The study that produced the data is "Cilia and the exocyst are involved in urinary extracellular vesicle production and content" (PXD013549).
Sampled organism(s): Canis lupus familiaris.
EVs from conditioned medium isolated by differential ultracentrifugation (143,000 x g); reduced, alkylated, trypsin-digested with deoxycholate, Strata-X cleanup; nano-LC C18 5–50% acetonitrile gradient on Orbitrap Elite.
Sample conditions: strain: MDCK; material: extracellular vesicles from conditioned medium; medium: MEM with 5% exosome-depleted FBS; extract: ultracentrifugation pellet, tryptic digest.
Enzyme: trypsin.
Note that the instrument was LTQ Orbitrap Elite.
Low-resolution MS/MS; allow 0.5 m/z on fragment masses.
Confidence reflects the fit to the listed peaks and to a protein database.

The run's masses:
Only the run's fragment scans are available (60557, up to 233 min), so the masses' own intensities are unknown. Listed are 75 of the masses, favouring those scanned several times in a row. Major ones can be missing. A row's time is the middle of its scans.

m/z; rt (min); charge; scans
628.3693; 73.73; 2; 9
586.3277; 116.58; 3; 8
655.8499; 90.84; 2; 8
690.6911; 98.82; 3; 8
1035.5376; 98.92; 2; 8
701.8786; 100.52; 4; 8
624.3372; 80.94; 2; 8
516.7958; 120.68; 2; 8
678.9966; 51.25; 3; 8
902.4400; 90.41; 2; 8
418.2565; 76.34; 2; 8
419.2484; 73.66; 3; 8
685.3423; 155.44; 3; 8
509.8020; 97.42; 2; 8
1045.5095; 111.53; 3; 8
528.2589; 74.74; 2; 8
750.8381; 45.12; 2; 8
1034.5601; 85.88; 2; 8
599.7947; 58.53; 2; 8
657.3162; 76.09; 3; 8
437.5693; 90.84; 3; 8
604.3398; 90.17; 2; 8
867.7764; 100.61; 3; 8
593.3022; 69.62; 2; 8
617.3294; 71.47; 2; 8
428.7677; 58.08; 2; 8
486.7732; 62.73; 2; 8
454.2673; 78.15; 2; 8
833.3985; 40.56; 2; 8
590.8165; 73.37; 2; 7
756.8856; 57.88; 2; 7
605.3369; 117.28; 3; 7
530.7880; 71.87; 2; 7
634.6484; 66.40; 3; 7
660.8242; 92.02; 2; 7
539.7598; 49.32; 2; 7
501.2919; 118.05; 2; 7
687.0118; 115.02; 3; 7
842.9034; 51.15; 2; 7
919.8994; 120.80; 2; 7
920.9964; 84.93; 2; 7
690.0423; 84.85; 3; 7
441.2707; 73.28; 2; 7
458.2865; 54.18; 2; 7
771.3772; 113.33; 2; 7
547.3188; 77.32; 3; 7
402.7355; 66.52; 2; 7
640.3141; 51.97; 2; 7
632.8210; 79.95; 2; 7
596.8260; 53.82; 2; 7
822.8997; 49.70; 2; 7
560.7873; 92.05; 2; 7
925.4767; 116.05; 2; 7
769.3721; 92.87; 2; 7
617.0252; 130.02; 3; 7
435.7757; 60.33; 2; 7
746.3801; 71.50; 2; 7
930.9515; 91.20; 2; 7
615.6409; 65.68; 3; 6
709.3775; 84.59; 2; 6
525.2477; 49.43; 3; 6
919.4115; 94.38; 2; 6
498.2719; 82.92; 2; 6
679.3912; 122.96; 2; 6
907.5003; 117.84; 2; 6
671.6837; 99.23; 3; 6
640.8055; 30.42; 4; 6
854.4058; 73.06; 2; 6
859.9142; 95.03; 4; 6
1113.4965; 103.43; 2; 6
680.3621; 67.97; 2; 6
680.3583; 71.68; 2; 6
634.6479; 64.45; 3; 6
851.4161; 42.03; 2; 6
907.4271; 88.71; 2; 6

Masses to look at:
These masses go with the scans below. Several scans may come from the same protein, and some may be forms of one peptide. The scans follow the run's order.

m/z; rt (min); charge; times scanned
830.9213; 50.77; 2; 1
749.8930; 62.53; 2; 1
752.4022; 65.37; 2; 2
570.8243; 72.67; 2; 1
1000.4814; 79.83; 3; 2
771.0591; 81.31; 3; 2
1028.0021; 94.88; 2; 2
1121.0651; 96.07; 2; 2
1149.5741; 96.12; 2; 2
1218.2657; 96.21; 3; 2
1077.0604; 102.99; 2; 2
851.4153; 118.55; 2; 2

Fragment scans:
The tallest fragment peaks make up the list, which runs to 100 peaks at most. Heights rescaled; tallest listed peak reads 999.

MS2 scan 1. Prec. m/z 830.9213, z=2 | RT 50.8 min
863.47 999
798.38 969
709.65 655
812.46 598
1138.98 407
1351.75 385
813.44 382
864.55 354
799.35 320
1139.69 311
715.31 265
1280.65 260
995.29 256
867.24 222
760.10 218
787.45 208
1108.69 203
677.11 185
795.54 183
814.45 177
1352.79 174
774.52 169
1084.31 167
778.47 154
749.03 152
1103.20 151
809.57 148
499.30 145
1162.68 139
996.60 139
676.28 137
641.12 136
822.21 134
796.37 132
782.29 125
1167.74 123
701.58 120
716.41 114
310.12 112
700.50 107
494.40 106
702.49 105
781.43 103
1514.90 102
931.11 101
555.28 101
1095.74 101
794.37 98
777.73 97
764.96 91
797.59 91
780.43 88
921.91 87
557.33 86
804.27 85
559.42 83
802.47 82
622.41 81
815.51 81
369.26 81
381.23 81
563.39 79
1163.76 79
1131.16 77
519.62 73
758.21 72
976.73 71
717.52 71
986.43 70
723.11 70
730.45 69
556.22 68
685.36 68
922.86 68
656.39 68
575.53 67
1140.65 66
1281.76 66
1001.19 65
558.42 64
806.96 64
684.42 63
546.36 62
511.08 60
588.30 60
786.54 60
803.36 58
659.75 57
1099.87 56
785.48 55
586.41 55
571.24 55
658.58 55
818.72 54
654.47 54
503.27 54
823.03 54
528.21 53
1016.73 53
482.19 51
Assignments: y2 (310.12), y3 (381.23), y4 (494.40), y5 (622.41), y8 (863.47), y11 (1162.68), y13(2+) (709.65), b4 (499.30), b7 (798.38), b12 (1280.65), b13 (1351.75), b4-NH3 (482.19), b7-H2O (780.43), b7-NH3 (781.43), precursor-H2O(2+) (822.21), b7+i (799.35), y8+i (864.55), y11+i (1163.76), b12+i (1281.76), b13+i (1352.79)
Sequences that fit: {"NEVRPSDGPSQLAYK": "99%"}

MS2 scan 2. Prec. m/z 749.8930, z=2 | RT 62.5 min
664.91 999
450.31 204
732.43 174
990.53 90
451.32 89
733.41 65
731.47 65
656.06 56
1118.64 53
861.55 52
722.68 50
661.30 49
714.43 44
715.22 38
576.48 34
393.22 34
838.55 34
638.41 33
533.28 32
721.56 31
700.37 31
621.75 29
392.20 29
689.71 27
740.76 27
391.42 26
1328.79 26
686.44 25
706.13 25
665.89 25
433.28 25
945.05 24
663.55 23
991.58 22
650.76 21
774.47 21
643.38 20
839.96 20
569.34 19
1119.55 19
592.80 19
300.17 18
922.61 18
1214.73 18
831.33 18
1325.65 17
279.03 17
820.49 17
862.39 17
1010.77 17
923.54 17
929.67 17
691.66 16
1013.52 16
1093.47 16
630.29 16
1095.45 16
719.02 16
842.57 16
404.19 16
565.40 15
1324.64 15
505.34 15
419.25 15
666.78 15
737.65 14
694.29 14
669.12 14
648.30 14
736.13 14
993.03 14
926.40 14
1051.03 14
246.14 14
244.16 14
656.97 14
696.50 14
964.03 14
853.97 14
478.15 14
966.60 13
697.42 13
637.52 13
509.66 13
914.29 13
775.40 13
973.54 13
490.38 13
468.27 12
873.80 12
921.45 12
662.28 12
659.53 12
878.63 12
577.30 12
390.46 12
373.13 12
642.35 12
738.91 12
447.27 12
Assignments: y4 (533.28), y5 (661.30), y6 (774.47), y7 (861.55), y8 (990.53), y9 (1118.64), y11 (1328.79), y11(2+) (664.91), y12(2+) (700.37), b6 (638.41), b8 (838.55), y5+i (662.28), y6+i (775.40), y7+i (862.39), y8+i (991.58), y9+i (1119.55)
Sequences that fit: {"VAPLQESIQEQEK": "99%"}

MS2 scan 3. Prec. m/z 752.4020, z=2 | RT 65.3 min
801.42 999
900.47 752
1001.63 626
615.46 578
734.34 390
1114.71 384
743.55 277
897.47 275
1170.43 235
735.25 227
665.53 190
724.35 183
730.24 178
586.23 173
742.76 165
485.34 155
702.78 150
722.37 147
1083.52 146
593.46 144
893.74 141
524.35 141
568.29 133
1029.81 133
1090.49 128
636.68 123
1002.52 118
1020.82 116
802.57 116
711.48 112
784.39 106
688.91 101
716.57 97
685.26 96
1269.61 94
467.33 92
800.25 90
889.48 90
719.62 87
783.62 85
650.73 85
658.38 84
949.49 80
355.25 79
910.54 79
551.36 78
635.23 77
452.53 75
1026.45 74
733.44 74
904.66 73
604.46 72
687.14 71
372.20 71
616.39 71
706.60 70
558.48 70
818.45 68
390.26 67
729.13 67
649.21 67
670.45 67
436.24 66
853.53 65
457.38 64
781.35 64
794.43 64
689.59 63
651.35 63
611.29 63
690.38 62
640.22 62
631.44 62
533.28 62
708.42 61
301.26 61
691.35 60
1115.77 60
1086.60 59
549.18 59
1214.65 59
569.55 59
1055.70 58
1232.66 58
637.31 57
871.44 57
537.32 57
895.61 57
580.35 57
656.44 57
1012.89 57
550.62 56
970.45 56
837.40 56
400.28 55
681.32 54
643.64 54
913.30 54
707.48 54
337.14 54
Assignments: y3 (400.28), y4 (457.38), y5 (558.48), y6 (615.46), y7 (801.42), y8 (900.47), y9 (1001.63), y10 (1114.71), y11(2+) (593.46), b5 (390.26), b7 (604.46), b9 (889.48), b13 (1232.66), b4-H2O (301.26), b5-H2O (372.20), b6-H2O (485.34), b9-H2O (871.44), b12-H2O (1086.60), b13-H2O (1214.65), y13(2+) or b14(2+) (665.53), precursor-H2O(2+) (743.55), y6+i (616.39), y7+i (802.57), y9+i (1002.52), y10+i (1115.77)
Sequences that fit: {"SSGSALTVWGTGKPR": "99%"}

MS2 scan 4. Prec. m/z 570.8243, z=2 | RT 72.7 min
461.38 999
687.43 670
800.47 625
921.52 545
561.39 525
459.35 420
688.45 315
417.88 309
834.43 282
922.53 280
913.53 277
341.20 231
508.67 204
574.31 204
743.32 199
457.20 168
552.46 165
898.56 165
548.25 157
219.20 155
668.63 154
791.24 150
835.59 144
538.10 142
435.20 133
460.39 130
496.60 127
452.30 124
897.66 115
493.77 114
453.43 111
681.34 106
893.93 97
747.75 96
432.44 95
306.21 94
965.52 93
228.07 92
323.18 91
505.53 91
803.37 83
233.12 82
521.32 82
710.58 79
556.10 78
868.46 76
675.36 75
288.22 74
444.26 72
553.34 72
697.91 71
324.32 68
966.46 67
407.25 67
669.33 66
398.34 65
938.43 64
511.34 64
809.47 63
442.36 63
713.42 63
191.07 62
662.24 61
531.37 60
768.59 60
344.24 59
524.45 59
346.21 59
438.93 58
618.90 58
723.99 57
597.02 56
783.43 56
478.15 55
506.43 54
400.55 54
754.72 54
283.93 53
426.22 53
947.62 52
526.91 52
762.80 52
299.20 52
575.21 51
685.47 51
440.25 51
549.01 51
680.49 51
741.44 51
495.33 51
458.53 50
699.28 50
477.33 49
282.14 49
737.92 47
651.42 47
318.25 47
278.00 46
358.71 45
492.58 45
Assignments: y2 (288.22), y5 (531.37), y7 (743.32), y8 (800.47), y9 (913.53), y9(2+) (457.20), b2 (228.07), b3 (341.20), b4 (398.34), b5 (495.33), b7 (681.34), y4-H2O (442.36), y8-NH3 (783.43), b3-H2O (323.18), b5-H2O (477.33), precursor-H2O(2+) (561.39)
Sequences that fit: {"NLIGPDAATIR": "99%"}

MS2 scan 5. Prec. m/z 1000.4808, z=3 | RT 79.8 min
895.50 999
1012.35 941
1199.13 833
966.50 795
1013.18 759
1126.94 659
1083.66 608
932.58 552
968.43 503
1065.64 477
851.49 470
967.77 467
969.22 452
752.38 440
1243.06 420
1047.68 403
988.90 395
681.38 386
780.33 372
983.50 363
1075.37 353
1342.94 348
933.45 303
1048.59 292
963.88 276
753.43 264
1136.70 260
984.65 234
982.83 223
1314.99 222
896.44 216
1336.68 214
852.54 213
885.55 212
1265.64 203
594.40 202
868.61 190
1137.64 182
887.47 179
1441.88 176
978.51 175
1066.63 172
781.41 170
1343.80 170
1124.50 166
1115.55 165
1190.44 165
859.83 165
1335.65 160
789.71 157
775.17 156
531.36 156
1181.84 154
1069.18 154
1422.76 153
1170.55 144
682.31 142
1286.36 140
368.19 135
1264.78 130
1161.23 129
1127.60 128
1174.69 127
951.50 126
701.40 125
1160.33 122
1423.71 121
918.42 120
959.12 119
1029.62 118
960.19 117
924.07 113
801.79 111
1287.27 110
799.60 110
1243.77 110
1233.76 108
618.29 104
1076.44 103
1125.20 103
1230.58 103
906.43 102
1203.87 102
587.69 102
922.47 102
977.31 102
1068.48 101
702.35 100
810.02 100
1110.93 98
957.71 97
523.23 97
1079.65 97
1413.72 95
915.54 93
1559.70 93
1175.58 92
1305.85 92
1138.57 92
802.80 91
Assignments: y4 (523.23), y5 (594.40), y6 (681.38), y7 (752.38), y8 (851.49), y9 (966.50), y10 (1065.64), y11 (1136.70), y12 (1264.78), y13 (1335.65), y14 (1422.76), y15 (1559.70), y15(2+) (780.33), y17(2+) (885.55), y18(2+) (963.88), y19(2+) (1012.35), y20(2+) (1047.68), y22(2+) (1126.94), y28(2+) (1342.94), y28(3+) (895.50), b11 (906.43), b14 (1230.58), b17(2+) (789.71), b19(2+) (868.61), b20(2+) (932.58), b21(2+) (968.43), b23(2+) (1075.37), b24(2+) (1124.50), b25(2+) (1160.33), b26(2+) (1203.87), b21-H2O(2+) (959.12), y6+i (682.31), y7+i (753.43), y8+i (852.54), y10+i (1066.63), y11+i (1137.64), y14+i (1423.71)
Sequences that fit: {"[+42.0106]-ASDGGSSGSSAAPRPLHSAQAVDVASASNFR": "99%"}

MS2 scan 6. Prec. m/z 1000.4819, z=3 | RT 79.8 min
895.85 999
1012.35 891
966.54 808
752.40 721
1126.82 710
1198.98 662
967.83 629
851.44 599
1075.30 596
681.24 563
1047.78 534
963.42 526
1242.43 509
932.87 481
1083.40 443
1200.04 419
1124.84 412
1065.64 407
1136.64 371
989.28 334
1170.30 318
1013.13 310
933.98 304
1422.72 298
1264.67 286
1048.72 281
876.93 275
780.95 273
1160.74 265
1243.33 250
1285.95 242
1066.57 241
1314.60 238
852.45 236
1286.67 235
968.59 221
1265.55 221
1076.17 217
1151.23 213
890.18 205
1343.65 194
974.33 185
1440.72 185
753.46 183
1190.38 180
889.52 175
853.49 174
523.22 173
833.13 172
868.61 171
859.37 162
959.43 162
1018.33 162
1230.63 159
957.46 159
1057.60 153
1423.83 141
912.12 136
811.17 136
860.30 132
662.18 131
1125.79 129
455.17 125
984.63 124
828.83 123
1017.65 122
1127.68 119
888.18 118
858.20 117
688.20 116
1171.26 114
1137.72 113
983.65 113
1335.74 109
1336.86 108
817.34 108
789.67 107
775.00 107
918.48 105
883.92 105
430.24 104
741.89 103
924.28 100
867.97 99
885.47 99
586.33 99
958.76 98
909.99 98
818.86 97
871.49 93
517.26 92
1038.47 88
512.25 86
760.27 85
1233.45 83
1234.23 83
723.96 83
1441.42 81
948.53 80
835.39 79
The same precursor as scan 5 and at about the same time. The peaks in common include scan 5's y13, y14, y17(2+), y18(2+), y19(2+), y20(2+), y22(2+) and y28(3+).
Assignments: y4 (523.22), y6 (681.24), y7 (752.40), y8 (851.44), y9 (966.54), y10 (1065.64), y11 (1136.64), y12 (1264.67), y13 (1335.74), y14 (1422.72), y17(2+) (885.47), y18(2+) (963.42), y19(2+) (1012.35), y20(2+) (1047.78), y21(2+) (1083.40), y22(2+) (1126.82), y23(2+) (1170.30), y24(2+) (1198.98), y25(2+) (1242.43), y26(2+) (1285.95), y28(3+) (895.85), b5 (430.24), b6 (517.26), b10 (835.39), b16 (1440.72), b17(2+) (789.67), b18(2+) (833.13), b19(2+) (868.61), b20(2+) (932.87), b21(2+) (967.83), b22(2+) (1017.65), b23(2+) (1075.30), b24(2+) (1124.84), y9-H2O (948.53), b10-H2O (817.34), b25-H2O(2+) (1151.23), y7+i (753.46), y8+i (852.45), y10+i (1066.57), y11+i (1137.72), y12+i (1265.55), y13+i (1336.86), y14+i (1423.83)
Sequences that fit: {"[+42.0106]-ASDGGSSGSSAAPRPLHSAQAVDVASASNFR": "99%"}

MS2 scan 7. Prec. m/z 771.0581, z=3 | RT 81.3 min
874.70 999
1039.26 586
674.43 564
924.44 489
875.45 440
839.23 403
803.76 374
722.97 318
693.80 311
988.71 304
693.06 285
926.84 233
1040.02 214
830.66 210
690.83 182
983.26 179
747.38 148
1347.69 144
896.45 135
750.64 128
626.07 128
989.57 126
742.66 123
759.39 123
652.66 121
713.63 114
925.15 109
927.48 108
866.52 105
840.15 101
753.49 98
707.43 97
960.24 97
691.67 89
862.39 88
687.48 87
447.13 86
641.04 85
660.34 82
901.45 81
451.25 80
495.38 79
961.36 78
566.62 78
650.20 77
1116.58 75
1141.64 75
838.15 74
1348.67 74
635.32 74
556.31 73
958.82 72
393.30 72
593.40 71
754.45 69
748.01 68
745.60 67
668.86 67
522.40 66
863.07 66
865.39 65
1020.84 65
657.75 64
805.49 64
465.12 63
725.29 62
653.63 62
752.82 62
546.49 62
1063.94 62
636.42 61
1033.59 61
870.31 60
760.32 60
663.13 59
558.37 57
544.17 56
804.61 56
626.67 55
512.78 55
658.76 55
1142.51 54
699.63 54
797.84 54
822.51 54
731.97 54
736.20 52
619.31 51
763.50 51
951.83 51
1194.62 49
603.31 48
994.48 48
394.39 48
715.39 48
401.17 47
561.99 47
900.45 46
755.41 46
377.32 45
Assignments: y3 (393.30), y6 (763.50), y7 (900.45), y9 (1141.64), y13(2+) (803.76), y15(2+) (874.70), y16(2+) (924.44), y17(2+) (988.71), y18(2+) (1039.26), y18(3+) (693.06), y19(3+) (747.38), b4 (465.12), b17(2+) (960.24), b18(2+) (1033.59), b4-H2O (447.13), b9-H2O (896.45), b12-H2O(2+) (641.04), y14(2+) or b15(2+) (839.23), y9+i (1142.51)
Sequences that fit: {"AYTEVAAAHQQQLHQLEFAR": "99%"}

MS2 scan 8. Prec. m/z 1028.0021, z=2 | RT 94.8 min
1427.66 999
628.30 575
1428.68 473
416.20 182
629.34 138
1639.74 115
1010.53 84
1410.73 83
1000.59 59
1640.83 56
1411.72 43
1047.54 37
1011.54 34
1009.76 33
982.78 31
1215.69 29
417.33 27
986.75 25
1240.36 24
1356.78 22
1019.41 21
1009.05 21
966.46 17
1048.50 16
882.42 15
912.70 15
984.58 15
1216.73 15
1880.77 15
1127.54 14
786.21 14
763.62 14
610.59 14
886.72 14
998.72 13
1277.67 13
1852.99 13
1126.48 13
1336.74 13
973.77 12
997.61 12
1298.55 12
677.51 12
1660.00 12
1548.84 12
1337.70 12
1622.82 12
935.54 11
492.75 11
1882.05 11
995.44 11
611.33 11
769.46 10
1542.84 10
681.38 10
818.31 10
Assignments: y4 (416.20), y6 (628.30), y13 (1428.68), b9 (1047.54), b11 (1215.69), b13 (1427.66), b15 (1639.74), y13-H2O or b13-NH3 (1410.73), y4+i (417.33), y6+i (629.34), b9+i (1048.50), b11+i (1216.73), b15+i (1640.83)
Sequences that fit: {"RAPAAC[+57.0215]FC[+57.0215]IPAPDPDAVAR": "90%"}

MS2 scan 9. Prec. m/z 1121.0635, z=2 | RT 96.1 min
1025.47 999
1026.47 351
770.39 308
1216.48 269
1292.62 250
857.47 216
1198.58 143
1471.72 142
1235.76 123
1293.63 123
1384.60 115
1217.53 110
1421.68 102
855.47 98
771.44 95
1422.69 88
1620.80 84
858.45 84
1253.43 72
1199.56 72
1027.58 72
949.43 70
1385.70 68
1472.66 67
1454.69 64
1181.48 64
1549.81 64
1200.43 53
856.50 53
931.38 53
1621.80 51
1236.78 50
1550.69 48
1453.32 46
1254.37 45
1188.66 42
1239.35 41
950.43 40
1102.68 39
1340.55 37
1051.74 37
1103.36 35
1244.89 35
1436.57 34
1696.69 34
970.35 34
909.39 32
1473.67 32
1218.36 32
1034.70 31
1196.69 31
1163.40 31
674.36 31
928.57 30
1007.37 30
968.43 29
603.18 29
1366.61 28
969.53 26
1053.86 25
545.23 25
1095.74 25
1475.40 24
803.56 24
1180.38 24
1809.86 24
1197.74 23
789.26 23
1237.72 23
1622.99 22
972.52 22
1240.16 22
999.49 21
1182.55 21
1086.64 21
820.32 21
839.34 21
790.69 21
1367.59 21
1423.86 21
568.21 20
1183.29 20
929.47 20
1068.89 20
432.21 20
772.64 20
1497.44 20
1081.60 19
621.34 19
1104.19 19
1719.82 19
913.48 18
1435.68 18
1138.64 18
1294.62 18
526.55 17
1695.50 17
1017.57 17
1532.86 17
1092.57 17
Assignments: y3 (432.21), y4 (545.23), y7 (770.39), y8 (857.47), y9 (928.57), y10 (1025.47), y12 (1235.76), y13 (1292.62), y14 (1421.68), y15 (1549.81), y16 (1620.80), b8 (820.32), b9 (949.43), b11 (1103.36), b12 (1216.48), b14 (1384.60), b15 (1471.72), b18 (1696.69), b19 (1809.86), y8-H2O (839.34), b6-H2O (603.18), b7-H2O (674.36), b9-H2O (931.38), b12-H2O (1198.58), b14-H2O (1366.61), b15-NH3 (1454.69), y7+i (771.44), y8+i (858.45), y9+i (929.47), b9+i (950.43), y10+i (1026.47), b11+i (1104.19), b12+i (1217.53), y12+i (1236.78), y13+i (1293.63), b14+i (1385.70), y14+i (1422.69), b15+i (1472.66), y16+i (1621.80)
Sequences that fit: {"GFESTVAQEGPIPASPGALQER": "99%"}

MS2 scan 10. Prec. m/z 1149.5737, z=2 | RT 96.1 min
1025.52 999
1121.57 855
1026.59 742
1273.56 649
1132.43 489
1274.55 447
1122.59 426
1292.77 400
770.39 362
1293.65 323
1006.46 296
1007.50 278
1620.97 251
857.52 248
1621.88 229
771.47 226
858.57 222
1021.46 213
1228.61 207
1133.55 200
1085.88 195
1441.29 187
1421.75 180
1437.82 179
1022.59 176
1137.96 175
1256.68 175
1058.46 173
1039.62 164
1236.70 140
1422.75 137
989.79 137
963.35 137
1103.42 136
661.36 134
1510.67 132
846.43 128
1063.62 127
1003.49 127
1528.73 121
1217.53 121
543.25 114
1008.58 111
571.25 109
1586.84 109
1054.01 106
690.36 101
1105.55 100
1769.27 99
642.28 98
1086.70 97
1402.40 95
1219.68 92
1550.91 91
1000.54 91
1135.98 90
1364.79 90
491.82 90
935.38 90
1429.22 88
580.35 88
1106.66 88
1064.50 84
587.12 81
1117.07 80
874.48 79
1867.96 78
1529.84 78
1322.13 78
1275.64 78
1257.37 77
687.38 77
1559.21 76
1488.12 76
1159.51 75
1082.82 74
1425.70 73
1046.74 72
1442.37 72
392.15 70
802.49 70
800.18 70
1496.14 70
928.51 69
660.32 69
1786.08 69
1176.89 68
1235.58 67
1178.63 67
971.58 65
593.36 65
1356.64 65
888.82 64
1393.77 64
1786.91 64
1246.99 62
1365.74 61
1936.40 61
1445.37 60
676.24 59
Assignments: y7 (770.39), y8 (857.52), y9 (928.51), y10 (1025.52), y12 (1235.58), y13 (1292.77), y14 (1421.75), y16 (1620.97), b9 (1006.46), b10 (1063.62), b12 (1273.56), b15 (1528.73), y11-NH3 (1121.57), b6-H2O (660.32), b12-NH3 (1256.68), b15-H2O (1510.67), y7+i (771.47), y10+i (1026.59), b10+i (1064.50), y11-NH3+i (1122.59), b12+i (1274.55), y13+i (1293.65), y14+i (1422.75), b15+i (1529.84), y16+i (1621.88)
Sequences that fit: {"[+57.0215]-GFESTVAQEGPIPASPGALQER": "35%"}

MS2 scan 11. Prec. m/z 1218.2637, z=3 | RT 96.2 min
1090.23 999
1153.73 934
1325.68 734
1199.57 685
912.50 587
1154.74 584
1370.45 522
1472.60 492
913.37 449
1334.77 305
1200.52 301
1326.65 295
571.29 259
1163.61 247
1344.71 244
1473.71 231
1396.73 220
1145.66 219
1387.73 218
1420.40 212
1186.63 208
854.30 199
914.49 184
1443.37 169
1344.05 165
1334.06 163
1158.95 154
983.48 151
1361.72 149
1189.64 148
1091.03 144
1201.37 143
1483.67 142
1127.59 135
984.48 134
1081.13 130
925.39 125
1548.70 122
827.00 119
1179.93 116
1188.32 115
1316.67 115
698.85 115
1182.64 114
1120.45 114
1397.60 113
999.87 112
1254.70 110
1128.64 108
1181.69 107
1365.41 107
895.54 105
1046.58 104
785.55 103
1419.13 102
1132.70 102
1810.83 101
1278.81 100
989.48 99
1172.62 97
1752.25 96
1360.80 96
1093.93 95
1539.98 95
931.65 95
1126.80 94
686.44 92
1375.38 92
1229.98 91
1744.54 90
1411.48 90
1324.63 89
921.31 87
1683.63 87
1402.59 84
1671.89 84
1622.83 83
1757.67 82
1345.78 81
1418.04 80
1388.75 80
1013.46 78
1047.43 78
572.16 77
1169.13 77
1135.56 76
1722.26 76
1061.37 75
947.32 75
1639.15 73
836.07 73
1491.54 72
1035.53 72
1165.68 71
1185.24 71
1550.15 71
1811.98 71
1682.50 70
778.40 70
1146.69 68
Assignments: y5 (571.29), y6 (686.44), y8 (912.50), y9 (983.48), y11 (1127.59), y13 (1325.68), y14 (1396.73), y14(2+) (698.85), y16(2+) (827.00), y18(2+) (921.31), y21(2+) (1090.23), y25(2+) (1334.06), y27(2+) (1420.40), b13 (1344.71), b14 (1472.60), b22(2+) (1163.61), b26(2+) (1334.77), b27(2+) (1370.45), a13 (1316.67), b9-H2O or y8-NH3 (895.54), y5+i (572.16), y11+i (1128.64), b13+i (1345.78), y14+i (1397.60), b14+i (1473.71)
Sequences that fit: {"LAAVQSELTAC[+57.0215]AEQPLQTSQQAPTGSAPEDPQAQK with an M+2 precursor": "85%"}

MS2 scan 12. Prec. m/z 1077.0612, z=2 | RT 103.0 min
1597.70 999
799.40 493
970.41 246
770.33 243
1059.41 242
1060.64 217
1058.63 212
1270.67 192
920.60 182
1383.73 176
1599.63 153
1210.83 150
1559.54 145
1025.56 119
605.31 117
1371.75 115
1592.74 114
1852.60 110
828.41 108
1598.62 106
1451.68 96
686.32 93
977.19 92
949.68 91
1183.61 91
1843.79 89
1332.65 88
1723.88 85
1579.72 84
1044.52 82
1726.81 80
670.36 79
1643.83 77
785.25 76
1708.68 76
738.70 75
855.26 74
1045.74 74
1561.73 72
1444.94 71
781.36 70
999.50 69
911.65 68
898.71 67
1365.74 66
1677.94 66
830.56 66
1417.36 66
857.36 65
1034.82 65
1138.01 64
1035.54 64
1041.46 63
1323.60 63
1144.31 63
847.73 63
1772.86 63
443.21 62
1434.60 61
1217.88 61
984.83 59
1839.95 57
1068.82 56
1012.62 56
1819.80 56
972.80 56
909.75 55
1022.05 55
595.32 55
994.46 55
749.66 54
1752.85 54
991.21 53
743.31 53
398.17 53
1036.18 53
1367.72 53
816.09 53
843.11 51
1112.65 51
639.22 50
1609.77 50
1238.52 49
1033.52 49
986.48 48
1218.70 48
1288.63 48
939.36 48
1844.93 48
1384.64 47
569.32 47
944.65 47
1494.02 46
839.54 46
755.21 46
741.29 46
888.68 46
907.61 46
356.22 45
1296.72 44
Assignments: y6 (770.33), y7 (857.36), y8 (970.41), y11 (1270.67), y12 (1371.75), y12(2+) (686.32), y14 (1597.70), y14(2+) (799.40), y15 (1726.81), y16 (1839.95), y16(2+) (920.60), y17(2+) (977.19), b11 (1183.61), b12 (1296.72), b13 (1383.73), b15 (1643.83), b16 (1772.86), b17 (1843.79), y14-H2O (1579.72), b13-H2O (1365.74), b13+i (1384.64), y14+i (1598.62), b17+i (1844.93)
Sequences that fit: {"ISILEPETGKDLSPYEAYK": "99%"}

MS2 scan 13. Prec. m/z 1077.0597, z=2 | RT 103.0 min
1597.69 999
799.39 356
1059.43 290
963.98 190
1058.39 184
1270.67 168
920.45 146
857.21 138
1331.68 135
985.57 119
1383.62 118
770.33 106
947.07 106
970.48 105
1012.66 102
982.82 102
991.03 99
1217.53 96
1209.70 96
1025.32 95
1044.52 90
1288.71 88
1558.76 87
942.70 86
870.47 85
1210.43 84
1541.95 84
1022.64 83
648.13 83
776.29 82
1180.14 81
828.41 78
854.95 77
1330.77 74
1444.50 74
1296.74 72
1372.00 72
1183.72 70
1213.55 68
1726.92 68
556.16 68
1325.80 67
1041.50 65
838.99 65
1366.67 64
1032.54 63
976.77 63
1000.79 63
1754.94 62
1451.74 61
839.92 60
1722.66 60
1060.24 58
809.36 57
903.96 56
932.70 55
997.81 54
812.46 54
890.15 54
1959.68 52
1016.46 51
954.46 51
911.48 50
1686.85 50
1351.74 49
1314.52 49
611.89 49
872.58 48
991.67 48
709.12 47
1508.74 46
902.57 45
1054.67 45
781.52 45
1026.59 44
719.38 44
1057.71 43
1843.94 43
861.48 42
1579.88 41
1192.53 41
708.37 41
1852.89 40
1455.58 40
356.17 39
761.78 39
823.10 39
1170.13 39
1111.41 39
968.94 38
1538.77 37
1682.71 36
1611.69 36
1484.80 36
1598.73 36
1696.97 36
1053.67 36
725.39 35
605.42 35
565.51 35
Same precursor as scan 12 and at about the same time. The peaks in common include scan 12's y6, y7, y8, y11, y14, y14(2+), y15 and y16(2+).
Assignments: y6 (770.33), y7 (857.21), y8 (970.48), y10 (1213.55), y11 (1270.67), y14 (1597.69), y14(2+) (799.39), y15 (1726.92), y16(2+) (920.45), b5 (556.16), b11 (1183.72), b12 (1296.74), b13 (1383.62), b17 (1843.94), b13-NH3 (1366.67), b16-H2O (1754.94), y14+i (1598.73)
Sequences that fit: {"ISILEPETGKDLSPYEAYK": "99%"}

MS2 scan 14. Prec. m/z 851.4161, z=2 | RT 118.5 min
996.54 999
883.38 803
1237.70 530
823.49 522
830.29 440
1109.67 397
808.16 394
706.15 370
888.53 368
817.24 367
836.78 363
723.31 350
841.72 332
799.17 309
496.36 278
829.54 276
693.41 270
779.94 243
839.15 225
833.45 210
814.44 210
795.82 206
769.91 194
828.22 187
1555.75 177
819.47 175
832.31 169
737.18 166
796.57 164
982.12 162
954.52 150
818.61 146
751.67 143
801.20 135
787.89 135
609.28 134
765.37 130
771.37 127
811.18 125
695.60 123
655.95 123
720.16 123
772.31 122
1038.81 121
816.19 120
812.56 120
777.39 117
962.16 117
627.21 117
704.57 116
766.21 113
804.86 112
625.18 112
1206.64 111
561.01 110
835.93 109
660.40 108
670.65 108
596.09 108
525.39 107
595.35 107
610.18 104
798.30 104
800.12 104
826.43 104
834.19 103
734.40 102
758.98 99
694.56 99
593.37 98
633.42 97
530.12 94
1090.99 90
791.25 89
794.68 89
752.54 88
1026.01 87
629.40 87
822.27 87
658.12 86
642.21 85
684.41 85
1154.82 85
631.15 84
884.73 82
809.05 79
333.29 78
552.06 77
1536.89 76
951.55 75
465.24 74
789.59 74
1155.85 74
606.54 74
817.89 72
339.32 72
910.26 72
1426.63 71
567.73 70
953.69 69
Assignments: y3 (333.29), y4 (496.36), y5 (609.28), y6 (723.31), y7 (883.38), y8 (996.54), y9 (1109.67), y10 (1237.70), y13(2+) (769.91), b4 (465.24), b5 (593.37), b6 (706.15), b7 (819.47), b10 (1206.64), b12 (1426.63), b13 (1555.75), a8 (951.55)
Sequences that fit: {"YSDVQILC[+57.0215]NLYGEK": "99%"}

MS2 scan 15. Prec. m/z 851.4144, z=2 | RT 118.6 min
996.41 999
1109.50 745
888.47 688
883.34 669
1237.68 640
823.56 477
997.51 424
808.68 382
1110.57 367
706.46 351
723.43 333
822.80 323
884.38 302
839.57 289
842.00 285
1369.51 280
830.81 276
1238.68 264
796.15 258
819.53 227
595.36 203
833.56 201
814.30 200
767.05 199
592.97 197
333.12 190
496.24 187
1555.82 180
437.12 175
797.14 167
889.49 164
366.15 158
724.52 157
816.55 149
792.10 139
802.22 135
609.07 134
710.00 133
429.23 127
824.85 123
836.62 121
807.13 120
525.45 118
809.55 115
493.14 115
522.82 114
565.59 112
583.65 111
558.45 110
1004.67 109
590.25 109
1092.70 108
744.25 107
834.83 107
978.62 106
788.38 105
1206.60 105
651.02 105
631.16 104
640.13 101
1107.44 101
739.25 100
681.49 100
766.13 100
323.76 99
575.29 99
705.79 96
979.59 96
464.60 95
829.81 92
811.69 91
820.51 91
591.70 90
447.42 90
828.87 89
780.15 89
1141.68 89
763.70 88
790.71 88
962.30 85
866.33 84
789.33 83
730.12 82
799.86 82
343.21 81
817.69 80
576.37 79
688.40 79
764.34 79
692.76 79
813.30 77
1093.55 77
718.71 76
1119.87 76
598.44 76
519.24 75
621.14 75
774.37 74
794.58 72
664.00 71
The same precursor as scan 14 and at about the same time. Shared peaks include scan 14's b13, y3, y4, y6, y7, y8, y9 and y10.
Assignments: y3 (333.12), y4 (496.24), y6 (723.43), y7 (883.34), y8 (996.41), y9 (1109.50), y10 (1237.68), b3 (366.15), b6 (706.46), b7 (819.53), b10 (1206.60), b11 (1369.51), b13 (1555.82), y7-NH3 (866.33), b5-H2O (575.29), b6-H2O (688.40), b8-NH3 (962.30), a4 (437.12), y6+i (724.52), b7+i (820.51), y7+i (884.38), y8+i (997.51), y9+i (1110.57), y10+i (1238.68)
Sequences that fit: {"YSDVQILC[+57.0215]NLYGEK": "99%"}

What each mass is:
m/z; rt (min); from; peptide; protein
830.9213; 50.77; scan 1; NEVRPSDGPSQLAYK; EVPL
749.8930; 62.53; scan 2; VAPLQESIQEQEK; EVPL
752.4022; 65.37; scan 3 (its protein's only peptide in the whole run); SSGSALTVWGTGKPR; GFUS (rests on one peptide)
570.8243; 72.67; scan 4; NLIGPDAATIR; EVPL
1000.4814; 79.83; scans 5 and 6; [+42.0106]-ASDGGSSGSSAAPRPLHSAQAVDVASASNFR; RNPEP
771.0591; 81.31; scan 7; AYTEVAAAHQQQLHQLEFAR; EVPL
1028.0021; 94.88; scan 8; RAPAAC[+57.0215]FC[+57.0215]IPAPDPDAVAR; EVPL
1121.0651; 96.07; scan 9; GFESTVAQEGPIPASPGALQER; EVPL
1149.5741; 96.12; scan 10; [+57.0215]-GFESTVAQEGPIPASPGALQER (only a guess); EVPL, if the peptide is right
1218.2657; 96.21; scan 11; LAAVQSELTAC[+57.0215]AEQPLQTSQQAPTGSAPEDPQAQK with an M+2 precursor; EVPL
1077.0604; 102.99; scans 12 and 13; ISILEPETGKDLSPYEAYK; EVPL
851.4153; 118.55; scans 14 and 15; YSDVQILC[+57.0215]NLYGEK; EVPL

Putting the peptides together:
- Scans 1, 2, 4, 7, 8, 9, 11, 12, 13, 14 and 15: 9 peptides of Envoplakin (EVPL, A0A8P0SAJ2). These scans cover residues 237-247, 498-516, 531-565, 656-669, 689-710, 811-825, 886-898, 903-922 and 1726-1744 of its 2072 residues. Scan 10 may belong here too.